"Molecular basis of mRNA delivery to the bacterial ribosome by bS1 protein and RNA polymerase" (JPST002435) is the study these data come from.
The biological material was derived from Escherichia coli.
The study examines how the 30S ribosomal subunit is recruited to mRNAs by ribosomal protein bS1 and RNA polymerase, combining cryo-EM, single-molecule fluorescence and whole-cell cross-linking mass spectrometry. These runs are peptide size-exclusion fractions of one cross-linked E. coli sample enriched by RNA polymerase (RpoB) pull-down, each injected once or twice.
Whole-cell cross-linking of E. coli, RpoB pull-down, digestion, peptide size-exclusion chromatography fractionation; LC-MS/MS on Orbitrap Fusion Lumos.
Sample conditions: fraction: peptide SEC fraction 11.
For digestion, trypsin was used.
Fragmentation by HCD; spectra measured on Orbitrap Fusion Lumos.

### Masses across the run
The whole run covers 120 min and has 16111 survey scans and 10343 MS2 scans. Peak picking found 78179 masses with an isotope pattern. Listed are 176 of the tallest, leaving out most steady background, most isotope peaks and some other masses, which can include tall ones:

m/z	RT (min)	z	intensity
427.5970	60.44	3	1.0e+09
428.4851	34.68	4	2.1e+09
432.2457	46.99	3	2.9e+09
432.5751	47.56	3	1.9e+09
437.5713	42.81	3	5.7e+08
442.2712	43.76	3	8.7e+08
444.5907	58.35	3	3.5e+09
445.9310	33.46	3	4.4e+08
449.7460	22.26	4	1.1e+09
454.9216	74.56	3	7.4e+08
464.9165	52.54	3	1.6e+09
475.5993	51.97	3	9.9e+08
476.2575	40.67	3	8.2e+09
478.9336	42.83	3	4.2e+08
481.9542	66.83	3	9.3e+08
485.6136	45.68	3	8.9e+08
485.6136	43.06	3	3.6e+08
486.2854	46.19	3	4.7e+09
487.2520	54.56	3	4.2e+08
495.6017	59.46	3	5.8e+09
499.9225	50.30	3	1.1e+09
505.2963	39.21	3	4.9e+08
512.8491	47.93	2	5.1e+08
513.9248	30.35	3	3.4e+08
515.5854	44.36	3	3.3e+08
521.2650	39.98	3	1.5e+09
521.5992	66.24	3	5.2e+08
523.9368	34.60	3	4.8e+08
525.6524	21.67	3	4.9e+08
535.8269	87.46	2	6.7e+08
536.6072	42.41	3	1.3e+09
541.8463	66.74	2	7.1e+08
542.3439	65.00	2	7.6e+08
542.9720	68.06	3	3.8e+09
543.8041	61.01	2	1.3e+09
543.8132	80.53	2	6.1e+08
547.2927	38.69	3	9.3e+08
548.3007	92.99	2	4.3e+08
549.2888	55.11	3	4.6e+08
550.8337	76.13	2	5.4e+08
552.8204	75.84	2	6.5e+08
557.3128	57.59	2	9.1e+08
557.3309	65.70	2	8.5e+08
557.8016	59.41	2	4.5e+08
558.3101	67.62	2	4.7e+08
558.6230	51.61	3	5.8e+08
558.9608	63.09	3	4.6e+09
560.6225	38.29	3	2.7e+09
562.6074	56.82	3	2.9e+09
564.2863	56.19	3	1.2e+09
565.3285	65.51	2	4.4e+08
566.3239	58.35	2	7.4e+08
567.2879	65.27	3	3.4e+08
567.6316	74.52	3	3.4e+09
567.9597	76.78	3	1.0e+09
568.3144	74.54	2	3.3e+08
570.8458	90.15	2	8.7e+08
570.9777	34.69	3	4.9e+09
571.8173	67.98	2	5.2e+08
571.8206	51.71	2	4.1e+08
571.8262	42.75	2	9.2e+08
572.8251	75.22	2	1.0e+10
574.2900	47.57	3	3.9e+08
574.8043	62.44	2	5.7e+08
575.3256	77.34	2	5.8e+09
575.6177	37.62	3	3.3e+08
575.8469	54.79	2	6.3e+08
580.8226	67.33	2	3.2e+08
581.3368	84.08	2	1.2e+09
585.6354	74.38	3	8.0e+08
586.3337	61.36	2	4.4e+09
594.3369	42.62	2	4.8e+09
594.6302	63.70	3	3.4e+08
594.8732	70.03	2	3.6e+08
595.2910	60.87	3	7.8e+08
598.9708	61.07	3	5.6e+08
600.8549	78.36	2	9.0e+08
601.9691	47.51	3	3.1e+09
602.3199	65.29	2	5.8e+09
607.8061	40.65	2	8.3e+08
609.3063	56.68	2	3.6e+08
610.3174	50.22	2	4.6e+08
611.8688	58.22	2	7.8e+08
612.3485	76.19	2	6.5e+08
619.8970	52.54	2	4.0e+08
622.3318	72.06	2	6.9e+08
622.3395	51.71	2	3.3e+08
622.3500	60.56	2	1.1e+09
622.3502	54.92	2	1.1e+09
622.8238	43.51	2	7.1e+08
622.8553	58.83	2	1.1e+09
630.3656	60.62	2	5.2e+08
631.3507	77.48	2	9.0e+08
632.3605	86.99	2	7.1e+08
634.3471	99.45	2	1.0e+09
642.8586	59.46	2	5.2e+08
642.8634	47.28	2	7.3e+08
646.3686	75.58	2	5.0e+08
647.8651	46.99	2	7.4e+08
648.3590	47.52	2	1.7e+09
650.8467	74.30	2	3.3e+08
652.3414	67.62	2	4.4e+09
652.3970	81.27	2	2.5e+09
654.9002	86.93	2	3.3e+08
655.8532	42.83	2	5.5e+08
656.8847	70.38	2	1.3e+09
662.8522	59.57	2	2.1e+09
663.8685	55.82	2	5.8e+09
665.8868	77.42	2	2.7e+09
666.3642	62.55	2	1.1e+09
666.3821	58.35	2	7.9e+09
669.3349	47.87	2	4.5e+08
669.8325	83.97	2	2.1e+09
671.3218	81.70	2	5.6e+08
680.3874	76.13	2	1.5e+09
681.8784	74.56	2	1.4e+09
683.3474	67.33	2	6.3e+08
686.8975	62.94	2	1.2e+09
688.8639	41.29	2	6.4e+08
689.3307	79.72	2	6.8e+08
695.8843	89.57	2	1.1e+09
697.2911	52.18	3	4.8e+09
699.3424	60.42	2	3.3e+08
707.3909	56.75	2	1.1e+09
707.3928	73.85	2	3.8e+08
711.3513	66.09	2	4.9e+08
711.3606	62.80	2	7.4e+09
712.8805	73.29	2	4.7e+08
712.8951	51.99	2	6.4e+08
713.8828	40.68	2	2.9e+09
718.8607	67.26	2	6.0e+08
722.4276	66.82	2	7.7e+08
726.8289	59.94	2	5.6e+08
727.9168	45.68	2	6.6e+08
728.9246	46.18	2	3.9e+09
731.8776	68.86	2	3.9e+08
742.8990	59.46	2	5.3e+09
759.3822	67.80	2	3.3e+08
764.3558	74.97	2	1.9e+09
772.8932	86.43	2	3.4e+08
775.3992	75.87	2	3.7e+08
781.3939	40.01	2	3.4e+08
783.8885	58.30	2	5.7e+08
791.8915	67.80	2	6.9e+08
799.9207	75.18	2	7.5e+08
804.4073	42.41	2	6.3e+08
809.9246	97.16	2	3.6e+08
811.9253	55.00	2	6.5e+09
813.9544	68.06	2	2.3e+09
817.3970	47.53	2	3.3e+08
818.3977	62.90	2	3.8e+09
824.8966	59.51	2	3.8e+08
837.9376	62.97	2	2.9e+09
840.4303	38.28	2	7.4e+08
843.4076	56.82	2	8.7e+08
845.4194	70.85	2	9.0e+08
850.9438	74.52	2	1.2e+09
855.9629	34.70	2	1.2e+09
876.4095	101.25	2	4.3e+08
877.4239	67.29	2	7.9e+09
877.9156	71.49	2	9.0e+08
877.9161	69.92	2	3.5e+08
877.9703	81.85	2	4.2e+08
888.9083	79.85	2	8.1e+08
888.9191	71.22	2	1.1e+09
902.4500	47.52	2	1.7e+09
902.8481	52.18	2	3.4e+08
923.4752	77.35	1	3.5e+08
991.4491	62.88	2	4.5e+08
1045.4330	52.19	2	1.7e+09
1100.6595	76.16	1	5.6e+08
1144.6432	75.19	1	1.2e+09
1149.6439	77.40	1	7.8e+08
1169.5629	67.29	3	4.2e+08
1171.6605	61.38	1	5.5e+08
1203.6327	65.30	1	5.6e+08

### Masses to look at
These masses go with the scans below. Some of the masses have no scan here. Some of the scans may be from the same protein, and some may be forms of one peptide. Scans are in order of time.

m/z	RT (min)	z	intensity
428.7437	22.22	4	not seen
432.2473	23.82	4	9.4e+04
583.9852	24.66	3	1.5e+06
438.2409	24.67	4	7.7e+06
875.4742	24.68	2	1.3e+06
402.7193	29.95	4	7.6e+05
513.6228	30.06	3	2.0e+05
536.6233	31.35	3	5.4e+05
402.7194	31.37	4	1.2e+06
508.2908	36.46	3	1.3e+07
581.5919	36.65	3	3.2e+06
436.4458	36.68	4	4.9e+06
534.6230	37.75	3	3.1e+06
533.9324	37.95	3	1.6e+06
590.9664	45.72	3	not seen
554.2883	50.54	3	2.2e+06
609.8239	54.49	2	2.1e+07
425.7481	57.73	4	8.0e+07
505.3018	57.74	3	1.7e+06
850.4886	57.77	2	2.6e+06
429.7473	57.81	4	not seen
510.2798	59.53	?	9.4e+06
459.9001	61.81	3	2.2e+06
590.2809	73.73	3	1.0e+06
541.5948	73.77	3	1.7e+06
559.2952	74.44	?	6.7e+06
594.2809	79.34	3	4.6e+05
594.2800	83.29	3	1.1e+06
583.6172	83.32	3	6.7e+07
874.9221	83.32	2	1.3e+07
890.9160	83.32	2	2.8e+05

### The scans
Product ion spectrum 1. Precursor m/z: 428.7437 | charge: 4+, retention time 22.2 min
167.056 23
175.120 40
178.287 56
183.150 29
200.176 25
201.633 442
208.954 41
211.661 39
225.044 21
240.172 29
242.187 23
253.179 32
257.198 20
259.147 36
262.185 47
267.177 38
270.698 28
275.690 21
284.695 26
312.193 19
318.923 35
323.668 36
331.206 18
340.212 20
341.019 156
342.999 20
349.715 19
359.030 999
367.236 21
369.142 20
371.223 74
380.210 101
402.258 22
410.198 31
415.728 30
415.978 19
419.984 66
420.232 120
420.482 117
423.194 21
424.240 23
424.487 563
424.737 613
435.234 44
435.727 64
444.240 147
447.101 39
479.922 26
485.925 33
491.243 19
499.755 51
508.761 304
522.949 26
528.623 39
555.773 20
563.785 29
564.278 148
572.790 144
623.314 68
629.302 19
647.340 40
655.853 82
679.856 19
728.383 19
Peak identities:
mz,ion
175.120,y1 +R
402.258,y3 +AR
201.633,y3++
259.147,y4++ +D
323.668,y5++ +E
380.210,y6++ +L
444.240,y7++ +Q
508.761,y8++ +E
572.790,y9++ +Q
623.314,y10++ +T
679.856,y11++ +L
728.383,y12++ +P
485.925,y12+++
528.623,y13+++ +K
257.198,b2 +KK
284.695,b5++ +PLT
655.853,b11++
629.302,y5-NH3
435.234,y7-H2O++
435.727,y7-NH3++
499.755,y8-H2O++
563.785,y9-H2O++
564.278,y9-NH3++
240.172,b2-NH3
275.690,b5-H2O++
340.212,b6-NH3++
647.340,b11-NH3++
424.240,parent-H2O++++
424.487,parent-NH3++++
312.193,int(PLT)
424.737,parent-NH3++++ isotope
Peptide: KKPLTQEQLEDARR (0.99)

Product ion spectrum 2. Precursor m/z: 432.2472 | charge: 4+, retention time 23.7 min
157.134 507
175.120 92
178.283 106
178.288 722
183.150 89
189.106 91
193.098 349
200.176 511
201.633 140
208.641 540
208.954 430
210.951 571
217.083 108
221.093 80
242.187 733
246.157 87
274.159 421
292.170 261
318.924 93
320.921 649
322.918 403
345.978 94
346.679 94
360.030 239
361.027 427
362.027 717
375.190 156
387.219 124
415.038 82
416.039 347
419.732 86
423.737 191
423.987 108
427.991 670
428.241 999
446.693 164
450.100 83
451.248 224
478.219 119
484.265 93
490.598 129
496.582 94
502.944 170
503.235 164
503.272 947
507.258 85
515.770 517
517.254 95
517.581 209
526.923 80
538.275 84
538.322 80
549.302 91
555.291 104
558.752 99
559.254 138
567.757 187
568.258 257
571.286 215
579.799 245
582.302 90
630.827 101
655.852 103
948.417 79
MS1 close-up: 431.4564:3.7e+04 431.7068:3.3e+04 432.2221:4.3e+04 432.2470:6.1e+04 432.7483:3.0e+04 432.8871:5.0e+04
Peak identities:
mz,ion
175.120,y1 +R
208.641,y3++ +AR[+14.0157]
387.219,y6++ +LED
451.248,y7++ +Q
515.770,y8++ +E
579.799,y9++ +Q
490.598,y12+++ +PLT
655.852,b11++
507.258,y8-NH3++
571.286,y9-NH3++
427.991,parent-NH3++++
428.241,parent-NH3++++ isotope
Peptide: KKPLTQEQLEDAR[+14.0157]R (0.40); else KKPLTQEQLE[+14.0157]DARR (0.35); else KKPLTQEQLED[+14.0157]ARR (0.15)

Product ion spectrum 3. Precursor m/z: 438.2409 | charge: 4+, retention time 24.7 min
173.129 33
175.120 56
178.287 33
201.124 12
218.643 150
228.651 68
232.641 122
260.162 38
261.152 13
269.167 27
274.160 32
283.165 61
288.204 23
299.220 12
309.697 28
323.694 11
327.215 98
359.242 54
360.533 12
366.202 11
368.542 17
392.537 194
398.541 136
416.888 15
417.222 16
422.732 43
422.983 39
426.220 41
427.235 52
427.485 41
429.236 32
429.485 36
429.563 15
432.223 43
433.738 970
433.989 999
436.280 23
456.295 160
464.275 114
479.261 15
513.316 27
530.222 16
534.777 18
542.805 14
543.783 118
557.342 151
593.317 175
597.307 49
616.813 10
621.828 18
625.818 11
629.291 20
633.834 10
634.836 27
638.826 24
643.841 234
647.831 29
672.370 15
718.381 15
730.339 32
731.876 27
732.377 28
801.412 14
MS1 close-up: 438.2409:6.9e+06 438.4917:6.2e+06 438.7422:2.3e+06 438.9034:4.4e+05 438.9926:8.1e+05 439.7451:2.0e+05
Peak identities:
mz,ion
175.120,y1 +R
288.204,y2 +I
359.242,y3 +A
456.295,y4 +P
228.651,y4++
557.342,y5 +T
672.370,y6 +D
801.412,y7 +E
479.261,y8++ +R
543.783,y9++ +E
593.317,y10++ +V
643.841,y11++ +T
429.563,y11+++
327.215,b3 +RIG
464.275,b4 +H
232.641,b4++
283.165,b5++ +T
597.307,b10++
398.541,b10+++
647.831,b11++ +T
432.223,b11+++
731.876,b13++ +PA
534.777,y9-H2O++
634.836,y11-H2O++
274.160,b5-H2O++
323.694,b6-H2O++
638.826,b11-H2O++
299.220,a3
436.280,a4
433.738,parent-H2O++++
433.989,parent-NH3++++
173.129,int(TV-CO)
201.124,int(TV)
530.222,int(ERED)
732.377,b13++ isotope
Peptide: RIGHTVEREDTPAIR (0.99)

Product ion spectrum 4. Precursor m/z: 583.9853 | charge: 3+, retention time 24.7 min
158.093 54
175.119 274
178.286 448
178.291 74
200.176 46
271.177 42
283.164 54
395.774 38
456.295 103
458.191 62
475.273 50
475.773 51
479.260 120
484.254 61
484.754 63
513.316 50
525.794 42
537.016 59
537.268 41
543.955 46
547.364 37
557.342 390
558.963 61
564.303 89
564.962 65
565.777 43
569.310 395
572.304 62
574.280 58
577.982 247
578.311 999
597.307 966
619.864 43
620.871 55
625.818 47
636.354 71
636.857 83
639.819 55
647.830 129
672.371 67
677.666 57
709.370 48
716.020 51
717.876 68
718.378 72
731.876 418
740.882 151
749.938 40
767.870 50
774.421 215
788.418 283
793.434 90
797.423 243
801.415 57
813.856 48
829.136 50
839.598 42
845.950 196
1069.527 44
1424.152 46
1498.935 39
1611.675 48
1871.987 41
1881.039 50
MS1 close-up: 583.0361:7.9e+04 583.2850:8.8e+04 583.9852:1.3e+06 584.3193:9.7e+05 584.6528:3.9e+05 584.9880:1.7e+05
Same neutral mass as scan 3, in a different charge state and at about the same time. Shared peaks include scan 3's b11++, b13++, y1, y4, y5, y6, y7 and y8++.
Peak identities:
mz,ion
175.119,y1 +R
456.295,y4 +PAI
557.342,y5 +T
672.371,y6 +D
801.415,y7 +E
479.260,y8++ +R
740.882,y13++
797.423,y14++ +I
283.164,b5++
793.434,b7 +VE
475.273,b8++ +R
597.307,b10++ +ED
647.830,b11++ +T
731.876,b13++ +PA
788.418,b14++ +I
158.093,y1-NH3
271.177,y2-NH3
1069.527,y9-NH3
577.982,parent-H2O+++
578.311,parent-NH3+++
475.773,b8++ isotope
Peptide: RIGHTVEREDTPAIR (0.99)

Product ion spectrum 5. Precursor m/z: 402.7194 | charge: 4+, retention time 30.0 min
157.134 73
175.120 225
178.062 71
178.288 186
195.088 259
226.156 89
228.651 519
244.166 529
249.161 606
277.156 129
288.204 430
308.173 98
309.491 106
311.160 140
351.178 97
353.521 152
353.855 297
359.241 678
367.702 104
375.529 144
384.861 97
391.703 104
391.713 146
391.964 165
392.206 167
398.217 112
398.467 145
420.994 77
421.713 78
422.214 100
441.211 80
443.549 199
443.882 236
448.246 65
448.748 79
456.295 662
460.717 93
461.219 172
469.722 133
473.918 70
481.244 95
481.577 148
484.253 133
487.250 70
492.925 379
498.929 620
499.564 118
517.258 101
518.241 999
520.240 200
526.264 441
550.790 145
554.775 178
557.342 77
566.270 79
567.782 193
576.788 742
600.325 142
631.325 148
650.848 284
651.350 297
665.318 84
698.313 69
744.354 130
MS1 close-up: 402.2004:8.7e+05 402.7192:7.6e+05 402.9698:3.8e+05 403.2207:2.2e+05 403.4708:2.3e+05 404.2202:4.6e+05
Compared with scan 4, this peptide measures about 142.09 Da lighter. Recurring here: that scan's y1, y4 and y5. Moved by the same mass, divided by the ion's charge: scan 4's b7 to 651.350 (b6 here), b10++ to 526.264 (b9++ here), b11++ to 576.788 (b10++ here).
Peak identities:
mz,ion
175.120,y1 +R
288.204,y2 +I
359.241,y3 +A
456.295,y4 +P
228.651,y4++
557.342,y5 +T
550.790,y9++
600.325,y10++ +V
650.848,y11++ +T
498.929,y13+++ +GH
308.173,b3 +IGH
651.350,b6 +TVE[+14.0157]
526.264,b9++ +RED
351.178,b9+++
576.788,b10++ +T
384.861,b10+++
392.206,y7-H2O++
517.258,b9-H2O++
567.782,b10-H2O++
398.217,parent-H2O++++
195.088,int(GH)
481.244,int(HTVE[+14.0157])
398.467,parent-H2O++++ isotope
Peptide: IGHTVE[+14.0157]REDTPAIR (0.65); else IGHTVERE[+14.0157]DTPAIR (0.15); else IGHTVER[+14.0157]EDTPAIR (0.05); else IGHTVERED[+14.0157]TPAIR (0.05)

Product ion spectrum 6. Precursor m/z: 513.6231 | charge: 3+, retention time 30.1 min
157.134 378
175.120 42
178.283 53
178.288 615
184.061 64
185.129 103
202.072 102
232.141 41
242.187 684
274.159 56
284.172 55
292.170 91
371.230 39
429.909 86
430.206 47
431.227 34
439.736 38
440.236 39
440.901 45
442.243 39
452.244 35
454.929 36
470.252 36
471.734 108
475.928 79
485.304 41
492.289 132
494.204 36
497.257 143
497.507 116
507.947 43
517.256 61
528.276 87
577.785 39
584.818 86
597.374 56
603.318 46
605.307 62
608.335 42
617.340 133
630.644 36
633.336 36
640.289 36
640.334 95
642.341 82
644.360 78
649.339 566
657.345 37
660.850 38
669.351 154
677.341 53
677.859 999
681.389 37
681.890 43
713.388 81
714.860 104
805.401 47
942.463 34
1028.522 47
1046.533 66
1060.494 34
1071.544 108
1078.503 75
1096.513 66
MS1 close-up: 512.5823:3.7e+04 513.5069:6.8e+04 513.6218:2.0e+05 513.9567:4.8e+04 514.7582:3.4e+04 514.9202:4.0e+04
Peak identities:
mz,ion
175.120,y1 +R
677.341,y6
805.401,y7 +Q
942.463,y8 +H
471.734,y8++
528.276,y9++ +I
584.818,y10++ +I
649.339,y11++ +E
713.388,y12++ +K
475.928,y12+++
242.187,b2 +LK
371.230,b3 +E
439.736,y8-CH4SO++
617.340,y11-CH4SO++
640.334,y11-H2O++
681.389,y12-CH4SO++
492.289,parent-CH4SO+++
507.947,parent-NH3+++
440.236,y8-CH4SO++ isotope
681.890,y12-CH4SO++ isotope
Peptide: LKEIIHQQM[+15.9949]GGLR (0.99)

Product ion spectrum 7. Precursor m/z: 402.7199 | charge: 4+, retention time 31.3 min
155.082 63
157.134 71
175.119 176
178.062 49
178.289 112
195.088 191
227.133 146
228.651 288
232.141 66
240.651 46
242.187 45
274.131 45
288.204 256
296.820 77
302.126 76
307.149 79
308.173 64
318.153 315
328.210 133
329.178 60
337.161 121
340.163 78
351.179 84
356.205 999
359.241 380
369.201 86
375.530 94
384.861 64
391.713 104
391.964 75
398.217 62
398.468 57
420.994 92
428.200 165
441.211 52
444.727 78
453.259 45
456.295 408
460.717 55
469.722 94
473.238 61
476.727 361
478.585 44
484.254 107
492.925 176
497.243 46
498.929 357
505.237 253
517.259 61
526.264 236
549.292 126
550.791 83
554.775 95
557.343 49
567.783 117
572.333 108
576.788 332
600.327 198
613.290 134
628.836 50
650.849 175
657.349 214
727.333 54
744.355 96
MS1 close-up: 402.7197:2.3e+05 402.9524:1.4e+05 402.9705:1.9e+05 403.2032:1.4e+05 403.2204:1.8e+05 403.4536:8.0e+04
Peak identities:
mz,ion
175.119,y1 +R
288.204,y2 +I
359.241,y3 +A
456.295,y4 +P
228.651,y4++
557.343,y5 +T
550.791,y9++
600.327,y10++ +V
650.849,y11++ +T
498.929,y13+++ +GH
308.173,b3 +IGH
526.264,b9++
351.179,b9+++
576.788,b10++ +T
384.861,b10+++
478.585,b13+++ +PAI
517.259,b9-H2O++
567.783,b10-H2O++
398.217,parent-H2O++++
398.468,parent-H2O++++ isotope
Peptide: IGHTVERE[+14.0157]DTPAIR (0.30); else IGHTVE[+14.0157]REDTPAIR (0.30); else IGHTVER[+14.0157]EDTPAIR (0.15); else IGHTVERED[+14.0157]TPAIR (0.10)

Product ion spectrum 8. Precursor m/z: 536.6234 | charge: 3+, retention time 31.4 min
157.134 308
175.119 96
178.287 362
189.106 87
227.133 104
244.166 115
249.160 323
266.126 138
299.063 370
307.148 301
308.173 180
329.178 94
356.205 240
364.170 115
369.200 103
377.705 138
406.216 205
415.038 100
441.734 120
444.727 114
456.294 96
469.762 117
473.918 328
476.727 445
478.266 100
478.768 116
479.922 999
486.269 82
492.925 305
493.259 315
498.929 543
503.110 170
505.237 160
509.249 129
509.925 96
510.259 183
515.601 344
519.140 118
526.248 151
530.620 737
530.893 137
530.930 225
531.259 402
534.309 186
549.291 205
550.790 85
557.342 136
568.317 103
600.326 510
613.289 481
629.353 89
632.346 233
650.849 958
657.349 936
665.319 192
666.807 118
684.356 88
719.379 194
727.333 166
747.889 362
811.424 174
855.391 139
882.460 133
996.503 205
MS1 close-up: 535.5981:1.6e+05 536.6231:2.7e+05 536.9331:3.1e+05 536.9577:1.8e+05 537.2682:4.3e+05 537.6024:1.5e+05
Peak identities:
mz,ion
175.119,y1 +R
456.294,y4 +PAI
557.342,y5 +T
486.269,y8++ +RE[+14.0157]D
550.790,y9++ +E
600.326,y10++ +V
650.849,y11++ +T
719.379,y12++ +H
479.922,y12+++
747.889,y13++ +G
498.929,y13+++
308.173,b3 +IGH
530.620,parent-H2O+++
Peptide: IGHTVERE[+14.0157]DTPAIR (0.45); else IGHTVER[+14.0157]EDTPAIR (0.20); else IGHTVERED[+14.0157]TPAIR (0.20)

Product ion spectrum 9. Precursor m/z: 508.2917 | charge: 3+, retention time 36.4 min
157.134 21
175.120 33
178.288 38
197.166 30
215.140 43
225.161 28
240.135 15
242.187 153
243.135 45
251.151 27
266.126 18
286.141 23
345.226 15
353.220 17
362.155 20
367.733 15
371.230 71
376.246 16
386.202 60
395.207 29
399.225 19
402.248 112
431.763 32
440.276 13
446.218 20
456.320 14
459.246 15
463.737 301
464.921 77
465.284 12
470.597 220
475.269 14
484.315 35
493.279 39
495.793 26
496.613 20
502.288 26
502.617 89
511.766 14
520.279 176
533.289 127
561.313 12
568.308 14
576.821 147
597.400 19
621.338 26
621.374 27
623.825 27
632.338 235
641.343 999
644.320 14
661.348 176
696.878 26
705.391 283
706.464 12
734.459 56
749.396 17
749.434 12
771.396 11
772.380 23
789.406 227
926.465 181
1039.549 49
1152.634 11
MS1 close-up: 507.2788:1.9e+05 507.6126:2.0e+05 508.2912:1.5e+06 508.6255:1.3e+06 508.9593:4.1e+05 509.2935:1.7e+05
Against scan 6, the neutral mass is about 15.99 Da lighter. The peaks in common include that scan's b2, b3 and y1. Shifted by that mass, divided by the ion's charge: that scan's y6 to 661.348, y7 to 789.406, y8 to 926.465, y8++ to 463.737, y9++ to 520.279.
Peak identities:
mz,ion
175.120,y1 +R
345.226,y3 +GL
402.248,y4 +G
533.289,y5 +M
661.348,y6 +Q
789.406,y7 +Q
395.207,y7++
926.465,y8 +H
463.737,y8++
1039.549,y9 +I
520.279,y9++
1152.634,y10 +I
576.821,y10++
641.343,y11++ +E
705.391,y12++ +K
470.597,y12+++
242.187,b2 +LK
371.230,b3 +E
484.315,b4 +I
597.400,b5 +I
734.459,b6 +H
367.733,b6++
431.763,b7++ +Q
495.793,b8++ +Q
561.313,b9++ +M
644.320,y6-NH3
772.380,y7-NH3
511.766,y9-NH3++
568.308,y10-NH3++
632.338,y11-H2O++
696.878,y12-NH3++
225.161,b2-NH3
353.220,b3-H2O
456.320,a4
706.464,a6
502.288,parent-H2O+++
502.617,parent-NH3+++
215.140,int(EI-CO)
243.135,int(EI)
251.151,int(IH)
266.126,int(HQ)
493.279,int(EIIH)
Peptide: LKEIIHQQMGGLR (0.99)

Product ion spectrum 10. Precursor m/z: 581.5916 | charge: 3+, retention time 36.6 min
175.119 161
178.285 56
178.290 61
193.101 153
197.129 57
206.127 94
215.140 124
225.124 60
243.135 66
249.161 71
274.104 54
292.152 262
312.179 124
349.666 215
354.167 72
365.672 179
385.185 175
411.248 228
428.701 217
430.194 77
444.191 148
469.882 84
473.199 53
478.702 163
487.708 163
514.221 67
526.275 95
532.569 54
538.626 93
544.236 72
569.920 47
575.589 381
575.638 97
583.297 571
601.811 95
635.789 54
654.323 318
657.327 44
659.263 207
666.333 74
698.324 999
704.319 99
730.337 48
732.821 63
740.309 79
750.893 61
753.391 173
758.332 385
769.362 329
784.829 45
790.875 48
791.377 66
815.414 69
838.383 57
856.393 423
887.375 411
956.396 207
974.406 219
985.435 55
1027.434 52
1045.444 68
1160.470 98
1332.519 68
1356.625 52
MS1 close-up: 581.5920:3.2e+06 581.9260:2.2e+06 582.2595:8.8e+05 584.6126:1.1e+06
Peak identities:
mz,ion
175.119,y1 +R
312.179,y2 +H
411.248,y3 +V
206.127,y3++
526.275,y4 +D
583.297,y5 +G
292.152,y5++
698.324,y6 +D
349.666,y6++
769.362,y7 +A
385.185,y7++
856.393,y8 +S
428.701,y8++
985.435,y9 +E
635.789,y12++ +ADV
704.319,y13++ +H
469.882,y13+++
532.569,y15+++ +GM
473.199,b4
544.236,b5 +A
659.263,b6 +D
758.332,b7 +V
887.375,b8 +E
444.191,b8++
974.406,b9 +S
487.708,b9++
1045.444,b10 +A
1160.470,b11 +D
1332.519,b13 +GD
784.829,b15++ +VH
838.383,y8-H2O
956.396,b9-H2O
478.702,b9-H2O++
1027.434,b10-H2O
514.221,b10-H2O++
730.337,a7
575.589,parent-H2O+++
274.104,int(SAD)
Peptide: FGMHADVESADGDVHR (0.99)

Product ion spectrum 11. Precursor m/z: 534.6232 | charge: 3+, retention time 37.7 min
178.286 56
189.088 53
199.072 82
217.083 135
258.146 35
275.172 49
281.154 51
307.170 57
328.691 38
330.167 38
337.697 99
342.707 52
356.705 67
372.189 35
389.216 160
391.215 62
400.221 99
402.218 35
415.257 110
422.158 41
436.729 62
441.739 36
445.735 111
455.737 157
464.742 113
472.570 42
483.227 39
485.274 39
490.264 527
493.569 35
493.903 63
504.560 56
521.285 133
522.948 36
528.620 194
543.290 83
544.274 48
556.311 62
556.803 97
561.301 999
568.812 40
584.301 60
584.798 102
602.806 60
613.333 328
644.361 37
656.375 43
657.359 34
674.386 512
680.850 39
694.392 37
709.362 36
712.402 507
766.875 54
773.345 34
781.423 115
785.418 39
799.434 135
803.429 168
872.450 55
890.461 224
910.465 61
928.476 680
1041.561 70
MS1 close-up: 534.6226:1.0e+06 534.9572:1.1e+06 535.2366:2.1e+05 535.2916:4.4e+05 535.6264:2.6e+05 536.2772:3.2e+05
Peak identities:
mz,ion
275.172,y2 +QK
389.216,y3 +N
490.264,y4 +T
561.301,y5 +A
281.154,y5++
674.386,y6 +L
337.697,y6++
803.429,y7 +E
402.218,y7++
890.461,y8 +S
445.735,y8++
485.274,b4
556.311,b5 +A
613.333,b6 +G
307.170,b6++
712.402,b7 +V
356.705,b7++
799.434,b8 +S
400.221,b8++
928.476,b9 +E
464.742,b9++
1041.561,b10 +L
521.285,b10++
556.803,b11++ +A
258.146,y2-NH3
372.189,y3-NH3
543.290,y5-H2O
544.274,y5-NH3
656.375,y6-H2O
657.359,y6-NH3
328.691,y6-H2O++
785.418,y7-H2O
872.450,y8-H2O
436.729,y8-H2O++
694.392,b7-H2O
781.423,b8-H2O
391.215,b8-H2O++
910.465,b9-H2O
455.737,b9-H2O++
528.620,parent-H2O+++
189.088,int(SE-CO)
199.072,int(SE-H2O)
217.083,int(SE)
330.167,int(SEL)
Peptide: KLDQAGVSELATNQK (0.99)

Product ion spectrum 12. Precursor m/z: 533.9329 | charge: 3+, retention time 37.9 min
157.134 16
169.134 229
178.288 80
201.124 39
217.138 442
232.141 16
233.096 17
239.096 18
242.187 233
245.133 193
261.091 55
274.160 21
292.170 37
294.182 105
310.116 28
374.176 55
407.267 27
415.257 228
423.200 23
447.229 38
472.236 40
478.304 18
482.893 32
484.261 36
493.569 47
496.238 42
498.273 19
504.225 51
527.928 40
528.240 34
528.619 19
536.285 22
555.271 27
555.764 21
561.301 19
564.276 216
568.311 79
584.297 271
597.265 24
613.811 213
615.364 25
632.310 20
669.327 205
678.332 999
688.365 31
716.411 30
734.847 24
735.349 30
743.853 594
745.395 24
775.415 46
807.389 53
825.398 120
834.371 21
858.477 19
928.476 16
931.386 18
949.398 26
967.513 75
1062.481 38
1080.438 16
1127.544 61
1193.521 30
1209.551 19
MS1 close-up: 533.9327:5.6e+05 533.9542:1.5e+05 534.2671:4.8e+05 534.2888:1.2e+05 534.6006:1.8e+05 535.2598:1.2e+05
Peak identities:
mz,ion
294.182,y2 +FK
407.267,y3 +I
478.304,y4 +A
615.364,y5 +H
716.411,y6 +T
967.513,y9 +GGH
484.261,y9++
1127.544,y10 +C[+57.0215]
564.276,y10++
613.811,y11++ +V
678.332,y12++ +E
743.853,y13++ +M
496.238,y13+++
245.133,b2 +IM
374.176,b3 +E
1193.521,b11
597.265,b11++
555.271,y10-H2O++
555.764,y10-NH3++
669.327,y12-H2O++
734.847,y13-H2O++
217.138,a2
527.928,parent-H2O+++
233.096,int(ME-CO)
261.091,int(ME)
735.349,y13-H2O++ isotope
Peptide: IMEVC[+57.0215]GGHTHAIFK (0.99)

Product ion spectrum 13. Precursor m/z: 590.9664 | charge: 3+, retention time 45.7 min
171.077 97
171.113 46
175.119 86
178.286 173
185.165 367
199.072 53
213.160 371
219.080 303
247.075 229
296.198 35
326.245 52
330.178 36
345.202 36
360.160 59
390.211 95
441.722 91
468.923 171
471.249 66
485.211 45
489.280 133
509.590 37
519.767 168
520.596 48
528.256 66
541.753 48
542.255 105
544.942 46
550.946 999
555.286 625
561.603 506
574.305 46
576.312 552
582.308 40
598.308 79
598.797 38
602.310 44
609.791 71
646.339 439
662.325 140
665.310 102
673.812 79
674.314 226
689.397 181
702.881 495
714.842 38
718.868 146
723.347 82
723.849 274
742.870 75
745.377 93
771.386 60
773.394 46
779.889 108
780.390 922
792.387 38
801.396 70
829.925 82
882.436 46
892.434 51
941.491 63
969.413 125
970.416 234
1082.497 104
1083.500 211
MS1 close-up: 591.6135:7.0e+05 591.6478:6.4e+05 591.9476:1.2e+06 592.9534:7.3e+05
Peak identities:
mz,ion
175.119,y1 +R
390.211,y3 +SQ
489.280,y4 +V
576.312,y5 +S
689.397,y6 +I
345.202,y6++
171.113,b2 +AV
969.413,b9
485.211,b9++
1082.497,b10 +I
541.753,b10++
792.387,y14-NH3++
Peptide: AVVM[+15.9949]DHDANIISVSQR (0.90)

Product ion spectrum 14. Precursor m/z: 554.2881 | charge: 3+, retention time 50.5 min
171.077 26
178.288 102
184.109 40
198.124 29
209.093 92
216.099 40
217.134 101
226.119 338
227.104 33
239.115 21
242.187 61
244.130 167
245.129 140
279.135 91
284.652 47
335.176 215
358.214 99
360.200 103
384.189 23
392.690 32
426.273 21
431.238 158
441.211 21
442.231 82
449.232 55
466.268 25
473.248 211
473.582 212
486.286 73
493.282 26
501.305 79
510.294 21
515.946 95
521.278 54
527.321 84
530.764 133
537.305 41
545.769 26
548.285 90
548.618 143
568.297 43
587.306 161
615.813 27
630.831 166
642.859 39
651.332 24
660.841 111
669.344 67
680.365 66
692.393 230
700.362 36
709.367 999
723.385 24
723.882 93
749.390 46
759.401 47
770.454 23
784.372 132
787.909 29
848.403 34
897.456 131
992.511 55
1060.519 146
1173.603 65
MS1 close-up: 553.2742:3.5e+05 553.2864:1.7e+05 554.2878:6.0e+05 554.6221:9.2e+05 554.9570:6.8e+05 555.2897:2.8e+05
Peak identities:
mz,ion
360.200,y4
431.238,y5 +A
568.297,y6 +H
284.652,y6++
669.344,y7 +T
335.176,y7++
784.372,y8 +D
392.690,y8++
897.456,y9 +L
449.232,y9++
1060.519,y10 +Y
530.764,y10++
1173.603,y11 +L
587.306,y11++
660.841,y12++ +F
709.367,y13++ +P
473.248,y13+++
515.946,y14+++ +K
244.130,b2 +DK
992.511,b8
615.813,b10++ +TH
651.332,b11++ +A
700.362,y13-H2O++
226.119,b2-H2O
227.104,b2-NH3
548.285,parent-H2O+++
548.618,parent-NH3+++
217.134,int(PF-CO)
239.115,int(TH)
245.129,int(PF)
358.214,int(PFL)
521.278,int(PFLY)
537.305,int(FLYL)
749.390,int(PFLYLD)
473.582,y13+++ isotope
Peptide: DKPFLYLDTHAGAGR (0.99)

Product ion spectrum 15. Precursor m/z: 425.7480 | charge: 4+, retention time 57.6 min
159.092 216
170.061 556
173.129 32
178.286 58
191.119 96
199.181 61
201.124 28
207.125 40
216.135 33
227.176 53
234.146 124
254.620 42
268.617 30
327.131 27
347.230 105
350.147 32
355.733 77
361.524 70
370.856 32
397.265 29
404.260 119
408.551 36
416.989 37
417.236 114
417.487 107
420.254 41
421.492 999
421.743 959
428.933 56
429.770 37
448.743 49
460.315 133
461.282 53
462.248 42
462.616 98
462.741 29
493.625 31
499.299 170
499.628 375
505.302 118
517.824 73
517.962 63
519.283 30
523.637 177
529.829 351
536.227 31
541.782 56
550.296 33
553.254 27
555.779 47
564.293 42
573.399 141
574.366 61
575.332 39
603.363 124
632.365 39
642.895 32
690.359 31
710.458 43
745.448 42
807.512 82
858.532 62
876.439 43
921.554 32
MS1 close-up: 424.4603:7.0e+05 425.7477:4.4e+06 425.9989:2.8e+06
Peak identities:
mz,ion
234.146,y2 +SK
347.230,y3 +L
460.315,y4 +I
573.399,y5 +I
710.458,y6 +H
355.733,y6++
807.512,y7 +P
404.260,y7++
921.554,y8 +N
461.282,y8++
517.824,y9++ +I
574.366,y10++ +L
642.895,y11++ +H
428.933,y11+++
462.616,y12+++ +T
505.302,y13+++ +Q
553.254,b4
564.293,b9++
216.135,y2-H2O
536.227,b4-NH3
268.617,b4-NH3++
876.439,b7-NH3
555.779,b9-NH3++
421.492,parent-NH3++++
462.248,int(INPH)
159.092,imm. W
421.743,parent-NH3++++ isotope
Peptide: WQTHLINPHIILSK (0.99)

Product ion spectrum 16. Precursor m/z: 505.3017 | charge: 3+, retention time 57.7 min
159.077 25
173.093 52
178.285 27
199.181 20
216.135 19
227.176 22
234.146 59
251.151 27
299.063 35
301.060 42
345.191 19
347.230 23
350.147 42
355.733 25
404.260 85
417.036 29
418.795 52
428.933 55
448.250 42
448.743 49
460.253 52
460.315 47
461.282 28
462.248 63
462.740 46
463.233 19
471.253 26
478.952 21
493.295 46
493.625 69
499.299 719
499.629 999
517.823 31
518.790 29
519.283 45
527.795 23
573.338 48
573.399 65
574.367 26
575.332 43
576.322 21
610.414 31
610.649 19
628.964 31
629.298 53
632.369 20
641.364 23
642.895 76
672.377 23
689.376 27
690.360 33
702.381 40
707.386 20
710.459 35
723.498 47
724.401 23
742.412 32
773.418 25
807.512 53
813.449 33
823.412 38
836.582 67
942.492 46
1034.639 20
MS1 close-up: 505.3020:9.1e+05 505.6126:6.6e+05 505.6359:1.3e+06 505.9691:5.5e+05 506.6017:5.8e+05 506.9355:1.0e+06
Against scan 15, this peptide measures about 186.08 Da lighter. The two peak together, so the shorter may have broken off the longer in the ion source. The peaks in common include that scan's y6++, y7, y7++, y8++, y9++, y10++, y11++ and y11+++. Shifted by that mass, divided by the ion's charge: scan 15's b9++ to 471.253 (b8++ here).
Peak identities:
mz,ion
234.146,y2 +SK
347.230,y3 +L
460.315,y4 +I
573.399,y5 +I
710.459,y6 +H
355.733,y6++
807.512,y7 +P
404.260,y7++
461.282,y8++ +N
1034.639,y9 +I
517.823,y9++
574.367,y10++ +L
642.895,y11++ +H
428.933,y11+++
707.386,b6
471.253,b8++ +PH
527.795,b9++ +I
216.135,y2-H2O
350.147,b3-NH3
462.248,b4-H2O
463.233,b4-NH3
575.332,b5-H2O
576.322,b5-NH3
689.376,b6-H2O
690.360,b6-NH3
345.191,b6-H2O++
462.740,b8-NH3++
518.790,b9-H2O++
519.283,b9-NH3++
632.369,b11-NH3++
499.299,parent-H2O+++
499.629,parent-NH3+++
199.181,int(LI-CO)
227.176,int(LI)
251.151,int(HL)
Peptide: QTHLINPHIILSK (0.99)

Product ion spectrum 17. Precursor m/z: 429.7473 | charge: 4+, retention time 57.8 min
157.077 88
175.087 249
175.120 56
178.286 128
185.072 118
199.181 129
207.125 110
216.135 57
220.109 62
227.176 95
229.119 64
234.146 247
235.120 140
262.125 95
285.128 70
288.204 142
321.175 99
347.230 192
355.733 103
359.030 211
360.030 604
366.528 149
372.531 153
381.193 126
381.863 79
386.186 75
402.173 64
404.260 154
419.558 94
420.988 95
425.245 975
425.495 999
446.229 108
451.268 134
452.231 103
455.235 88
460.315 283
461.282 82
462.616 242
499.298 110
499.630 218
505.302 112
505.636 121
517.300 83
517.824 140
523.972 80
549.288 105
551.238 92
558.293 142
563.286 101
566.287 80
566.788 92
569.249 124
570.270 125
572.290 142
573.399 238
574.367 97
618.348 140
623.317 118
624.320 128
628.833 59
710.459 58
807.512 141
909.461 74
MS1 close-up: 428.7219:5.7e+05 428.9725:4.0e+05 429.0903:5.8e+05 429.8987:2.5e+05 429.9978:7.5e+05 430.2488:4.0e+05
Against scan 15, this peptide measures about 16.00 Da heavier. The peaks in common include that scan's y6++, y7, y7++, y8++, y9++, y10++, y12+++ and y13+++. Shifted by that mass, divided by the ion's charge: that scan's b4 to 569.249, b9++ to 572.290.
Peak identities:
mz,ion
234.146,y2 +SK
347.230,y3 +L
460.315,y4 +I
573.399,y5 +I
710.459,y6 +H
355.733,y6++
807.512,y7 +P
404.260,y7++
461.282,y8++ +N
517.824,y9++ +I
574.367,y10++ +L
462.616,y12+++ +TH
505.302,y13+++ +Q
569.249,b4
285.128,b4++
909.461,b7 +LIN
455.235,b7++
572.290,b9++ +PH
381.863,b9+++
628.833,b10++ +I
419.558,b10+++
216.135,y2-H2O
551.238,b4-H2O
446.229,b7-H2O++
563.286,b9-H2O++
175.087,a1
425.245,parent-H2O++++
425.495,parent-NH3++++
199.181,int(LI-CO)
207.125,int(PH-CO)
227.176,int(LI)
235.120,int(PH)
505.636,y13+++ isotope
Peptide: W[+15.9949]QTHLINPHIILSK (0.75); else WQTH[+15.9949]LINPHIILSK (0.10)

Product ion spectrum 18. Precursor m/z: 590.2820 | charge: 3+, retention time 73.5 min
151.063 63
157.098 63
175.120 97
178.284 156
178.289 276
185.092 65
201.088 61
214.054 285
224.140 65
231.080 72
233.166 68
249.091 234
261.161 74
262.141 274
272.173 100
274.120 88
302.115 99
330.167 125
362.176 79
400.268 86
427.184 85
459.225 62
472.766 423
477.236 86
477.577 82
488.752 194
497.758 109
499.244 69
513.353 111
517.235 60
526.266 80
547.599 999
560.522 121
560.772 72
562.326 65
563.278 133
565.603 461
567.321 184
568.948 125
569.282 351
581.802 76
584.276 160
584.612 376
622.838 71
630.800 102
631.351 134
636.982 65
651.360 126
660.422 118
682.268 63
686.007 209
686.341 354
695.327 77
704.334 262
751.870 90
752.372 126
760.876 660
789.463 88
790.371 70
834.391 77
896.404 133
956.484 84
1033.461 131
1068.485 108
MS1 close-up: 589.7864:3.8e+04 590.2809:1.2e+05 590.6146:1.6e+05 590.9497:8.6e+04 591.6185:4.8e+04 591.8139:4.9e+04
Peak identities:
mz,ion
262.141,y2 +DK
682.268,y5 +DW[+3.9949]D
896.404,y7 +TL
1033.461,y8 +H
517.235,y8++
630.800,y10++ +NI
704.334,y11++ +F
760.876,y12++ +L
834.391,y13++ +M[+15.9949]
249.091,b2 +TM[+15.9949]
362.176,b3 +L
695.327,y11-H2O++
751.870,y12-H2O++
185.092,b2-CH4SO
231.080,b2-H2O
568.948,parent-CH4SO+++
584.276,parent-H2O+++
330.167,int(TLD)
752.372,y12-H2O++ isotope
Peptide: TM[+15.9949]LFNIHTLDW[+3.9949]DDK (0.85)

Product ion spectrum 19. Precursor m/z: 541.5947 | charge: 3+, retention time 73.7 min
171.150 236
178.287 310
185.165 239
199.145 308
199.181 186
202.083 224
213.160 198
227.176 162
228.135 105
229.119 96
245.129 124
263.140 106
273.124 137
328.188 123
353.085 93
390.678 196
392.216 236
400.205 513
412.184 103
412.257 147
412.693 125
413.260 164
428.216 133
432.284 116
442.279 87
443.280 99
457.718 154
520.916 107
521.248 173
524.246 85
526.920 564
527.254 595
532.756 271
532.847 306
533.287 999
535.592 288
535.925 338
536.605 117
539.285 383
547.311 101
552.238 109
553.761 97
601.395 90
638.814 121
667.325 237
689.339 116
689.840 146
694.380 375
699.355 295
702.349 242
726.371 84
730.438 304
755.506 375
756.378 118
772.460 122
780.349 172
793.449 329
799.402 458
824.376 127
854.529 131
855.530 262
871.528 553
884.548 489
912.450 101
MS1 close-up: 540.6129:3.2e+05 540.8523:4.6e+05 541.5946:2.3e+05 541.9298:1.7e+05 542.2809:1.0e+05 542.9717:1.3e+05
Peak identities:
mz,ion
392.216,y4
539.285,y5 +F
702.349,y6 +Y
799.402,y7 +P
400.205,y7++
202.083,b2 +SN
824.376,b8
535.592,parent-H2O+++
535.925,parent-NH3+++
Peptide: SNTGLVIDPYFSGTK with an aluminium ion in place of three protons (+23.958 Da) (unlocalised) (0.40)

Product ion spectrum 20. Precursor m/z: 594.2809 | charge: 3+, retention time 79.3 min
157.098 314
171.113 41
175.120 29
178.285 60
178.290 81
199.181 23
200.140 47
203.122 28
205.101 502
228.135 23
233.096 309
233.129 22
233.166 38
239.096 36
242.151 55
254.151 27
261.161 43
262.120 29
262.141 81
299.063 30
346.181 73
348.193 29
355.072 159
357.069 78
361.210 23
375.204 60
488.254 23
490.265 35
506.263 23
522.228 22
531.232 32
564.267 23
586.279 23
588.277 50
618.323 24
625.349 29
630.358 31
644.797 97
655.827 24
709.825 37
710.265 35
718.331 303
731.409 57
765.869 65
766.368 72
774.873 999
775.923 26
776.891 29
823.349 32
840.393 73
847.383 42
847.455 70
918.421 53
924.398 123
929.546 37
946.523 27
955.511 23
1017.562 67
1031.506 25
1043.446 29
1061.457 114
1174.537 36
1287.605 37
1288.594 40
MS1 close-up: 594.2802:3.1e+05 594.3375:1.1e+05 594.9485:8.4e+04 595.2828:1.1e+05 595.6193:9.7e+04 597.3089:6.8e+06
Peak identities:
mz,ion
262.141,y2 +DK
710.265,y5 +DW[+31.9898]D
823.349,y6 +L
924.398,y7 +T
1061.457,y8 +H
531.232,y8++
1174.537,y9 +I
1288.594,y10 +N
644.797,y10++
718.331,y11++ +F
774.873,y12++ +L
840.393,y13++ +M
233.096,b2 +TM
346.181,b3 +L
1043.446,y8-H2O
522.228,y8-H2O++
765.869,y12-H2O++
205.101,a2
588.277,parent-H2O+++
200.140,int(NI-CO)
228.135,int(NI)
233.166,int(LF-CO)
261.161,int(LF)
262.120,int(FN)
375.204,int(LFN)
766.368,y12-H2O++ isotope
Peptide: TMLFNIHTLDW[+31.9898]DDK (0.85)

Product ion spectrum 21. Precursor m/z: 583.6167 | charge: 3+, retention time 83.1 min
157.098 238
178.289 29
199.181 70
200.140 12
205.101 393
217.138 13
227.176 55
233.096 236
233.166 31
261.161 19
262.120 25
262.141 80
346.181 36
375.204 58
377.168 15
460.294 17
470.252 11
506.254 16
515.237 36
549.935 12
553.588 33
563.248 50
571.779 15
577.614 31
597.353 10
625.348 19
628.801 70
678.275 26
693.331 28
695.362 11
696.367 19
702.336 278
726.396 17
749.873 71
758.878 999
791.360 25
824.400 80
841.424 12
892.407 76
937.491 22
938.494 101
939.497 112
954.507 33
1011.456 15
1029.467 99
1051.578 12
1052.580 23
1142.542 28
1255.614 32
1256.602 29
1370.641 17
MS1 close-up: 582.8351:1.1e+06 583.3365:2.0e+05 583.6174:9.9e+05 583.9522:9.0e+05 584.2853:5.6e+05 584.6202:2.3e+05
Relative to scan 20, the neutral mass is about 31.99 Da lighter. Recurring here: that scan's b2, b3 and y2. Moved by the same mass, divided by the ion's charge: that scan's y5 to 678.275, y6 to 791.360, y7 to 892.407, y8 to 1029.467, y8++ to 515.237.
Peak identities:
mz,ion
262.141,y2 +DK
377.168,y3 +D
563.248,y4 +W
678.275,y5 +D
791.360,y6 +L
892.407,y7 +T
1029.467,y8 +H
515.237,y8++
1142.542,y9 +I
571.779,y9++
1256.602,y10 +N
628.801,y10++
702.336,y11++ +F
758.878,y12++ +L
506.254,y12+++
824.400,y13++ +M
549.935,y13+++
233.096,b2 +TM
346.181,b3 +L
1011.456,y8-H2O
693.331,y11-H2O++
749.873,y12-H2O++
205.101,a2
577.614,parent-H2O+++
233.166,int(LF-CO)
261.161,int(LF)
262.120,int(FN)
375.204,int(LFN)
Peptide: TMLFNIHTLDWDDK (0.99)

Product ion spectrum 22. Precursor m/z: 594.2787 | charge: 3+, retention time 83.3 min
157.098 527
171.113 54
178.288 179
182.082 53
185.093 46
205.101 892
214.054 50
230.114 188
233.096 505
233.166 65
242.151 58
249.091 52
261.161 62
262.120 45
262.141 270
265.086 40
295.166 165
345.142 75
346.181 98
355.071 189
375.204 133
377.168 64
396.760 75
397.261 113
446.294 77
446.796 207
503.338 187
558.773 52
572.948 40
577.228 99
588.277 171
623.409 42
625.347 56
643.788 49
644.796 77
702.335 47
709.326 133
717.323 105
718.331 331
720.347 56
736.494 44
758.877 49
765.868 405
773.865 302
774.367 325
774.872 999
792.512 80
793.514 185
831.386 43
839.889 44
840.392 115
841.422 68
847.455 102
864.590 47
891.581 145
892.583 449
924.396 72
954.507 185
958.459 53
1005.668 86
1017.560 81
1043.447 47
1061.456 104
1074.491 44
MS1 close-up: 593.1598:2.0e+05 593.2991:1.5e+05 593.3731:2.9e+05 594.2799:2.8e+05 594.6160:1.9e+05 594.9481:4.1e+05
Same precursor as scan 20, but 4 min later. Shared peaks include scan 20's b3, y2, y7, y8, y10++, y11++, y12++ and y13++.
Peak identities:
mz,ion
262.141,y2 +DK
377.168,y3 +D
924.396,y7
1061.456,y8 +H
644.796,y10++ +NI
718.331,y11++ +F
774.872,y12++ +L
840.392,y13++ +M
233.096,b2 +TM
346.181,b3 +L
577.228,y4-H2O
1043.447,y8-H2O
709.326,y11-H2O++
765.868,y12-H2O++
831.386,y13-H2O++
205.101,a2
588.277,parent-H2O+++
233.166,int(LF-CO)
261.161,int(LF)
262.120,int(FN)
375.204,int(LFN)
Peptide: TMLFNIHTLDW[+31.9898]DDK (0.85)

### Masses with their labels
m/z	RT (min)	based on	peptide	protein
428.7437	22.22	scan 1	KKPLTQEQLEDARR	Phage repressor protein CI (Q8X7M5)
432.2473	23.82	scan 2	KKPLTQEQLEDAR[+14.0157]R (site uncertain)	Phage repressor protein CI (Q8X7M5)
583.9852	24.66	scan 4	RIGHTVEREDTPAIR	rpmD
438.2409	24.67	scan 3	RIGHTVEREDTPAIR	rpmD
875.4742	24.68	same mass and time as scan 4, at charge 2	RIGHTVEREDTPAIR	rpmD
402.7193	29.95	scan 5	IGHTVE[+14.0157]REDTPAIR (site uncertain)	rpmD
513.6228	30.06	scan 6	LKEIIHQQM[+15.9949]GGLR	guaB
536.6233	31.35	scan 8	IGHTVERE[+14.0157]DTPAIR (site uncertain)	rpmD
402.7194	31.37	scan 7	IGHTVERE[+14.0157]DTPAIR (site uncertain)	rpmD
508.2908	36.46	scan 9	LKEIIHQQMGGLR	guaB
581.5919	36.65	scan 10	FGMHADVESADGDVHR	rsgA
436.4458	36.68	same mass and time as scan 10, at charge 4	FGMHADVESADGDVHR	rsgA
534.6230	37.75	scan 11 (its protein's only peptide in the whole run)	KLDQAGVSELATNQK	trmD (rests on one peptide)
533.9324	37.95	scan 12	IMEVC[+57.0215]GGHTHAIFK	hypD
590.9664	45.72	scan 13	AVVM[+15.9949]DHDANIISVSQR	glpK
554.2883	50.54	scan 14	DKPFLYLDTHAGAGR	rlmJ
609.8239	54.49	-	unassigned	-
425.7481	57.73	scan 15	WQTHLINPHIILSK	yfiA
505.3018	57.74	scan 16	QTHLINPHIILSK	yfiA
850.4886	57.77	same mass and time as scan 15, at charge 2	WQTHLINPHIILSK	yfiA
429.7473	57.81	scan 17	W[+15.9949]QTHLINPHIILSK (site uncertain)	yfiA
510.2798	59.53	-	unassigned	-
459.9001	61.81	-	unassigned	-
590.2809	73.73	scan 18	TM[+15.9949]LFNIHTLDW[+3.9949]DDK	glpK
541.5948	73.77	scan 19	SNTGLVIDPYFSGTK plus an aluminium ion in place of three protons (+23.958 Da), site not determined (only a guess)	glpK, if the peptide is right
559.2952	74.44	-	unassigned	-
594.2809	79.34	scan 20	TMLFNIHTLDW[+31.9898]DDK	glpK
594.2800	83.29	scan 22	TMLFNIHTLDW[+31.9898]DDK	glpK
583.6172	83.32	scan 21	TMLFNIHTLDWDDK	glpK
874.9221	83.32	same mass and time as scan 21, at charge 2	TMLFNIHTLDWDDK	glpK
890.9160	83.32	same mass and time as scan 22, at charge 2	TMLFNIHTLDW[+31.9898]DDK	glpK

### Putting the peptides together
- Scans 3, 4, 5, 7 and 8: 2 peptides of Large ribosomal subunit protein uL30 (rpmD, P0AG53). These scans cover residues 31-45 of its 59 residues.
- Scans 13, 18, 20, 21 and 22: 2 peptides of Glycerol kinase (glpK, P0A6F4). These scans cover residues 19-34 and 190-203 of its 502 residues. Scan 19 may belong here too.
- Scans 15, 16 and 17: 2 peptides of Ribosome-associated factor Y (yfiA, P0AD51). These scans cover residues 30-43 of its 113 residues.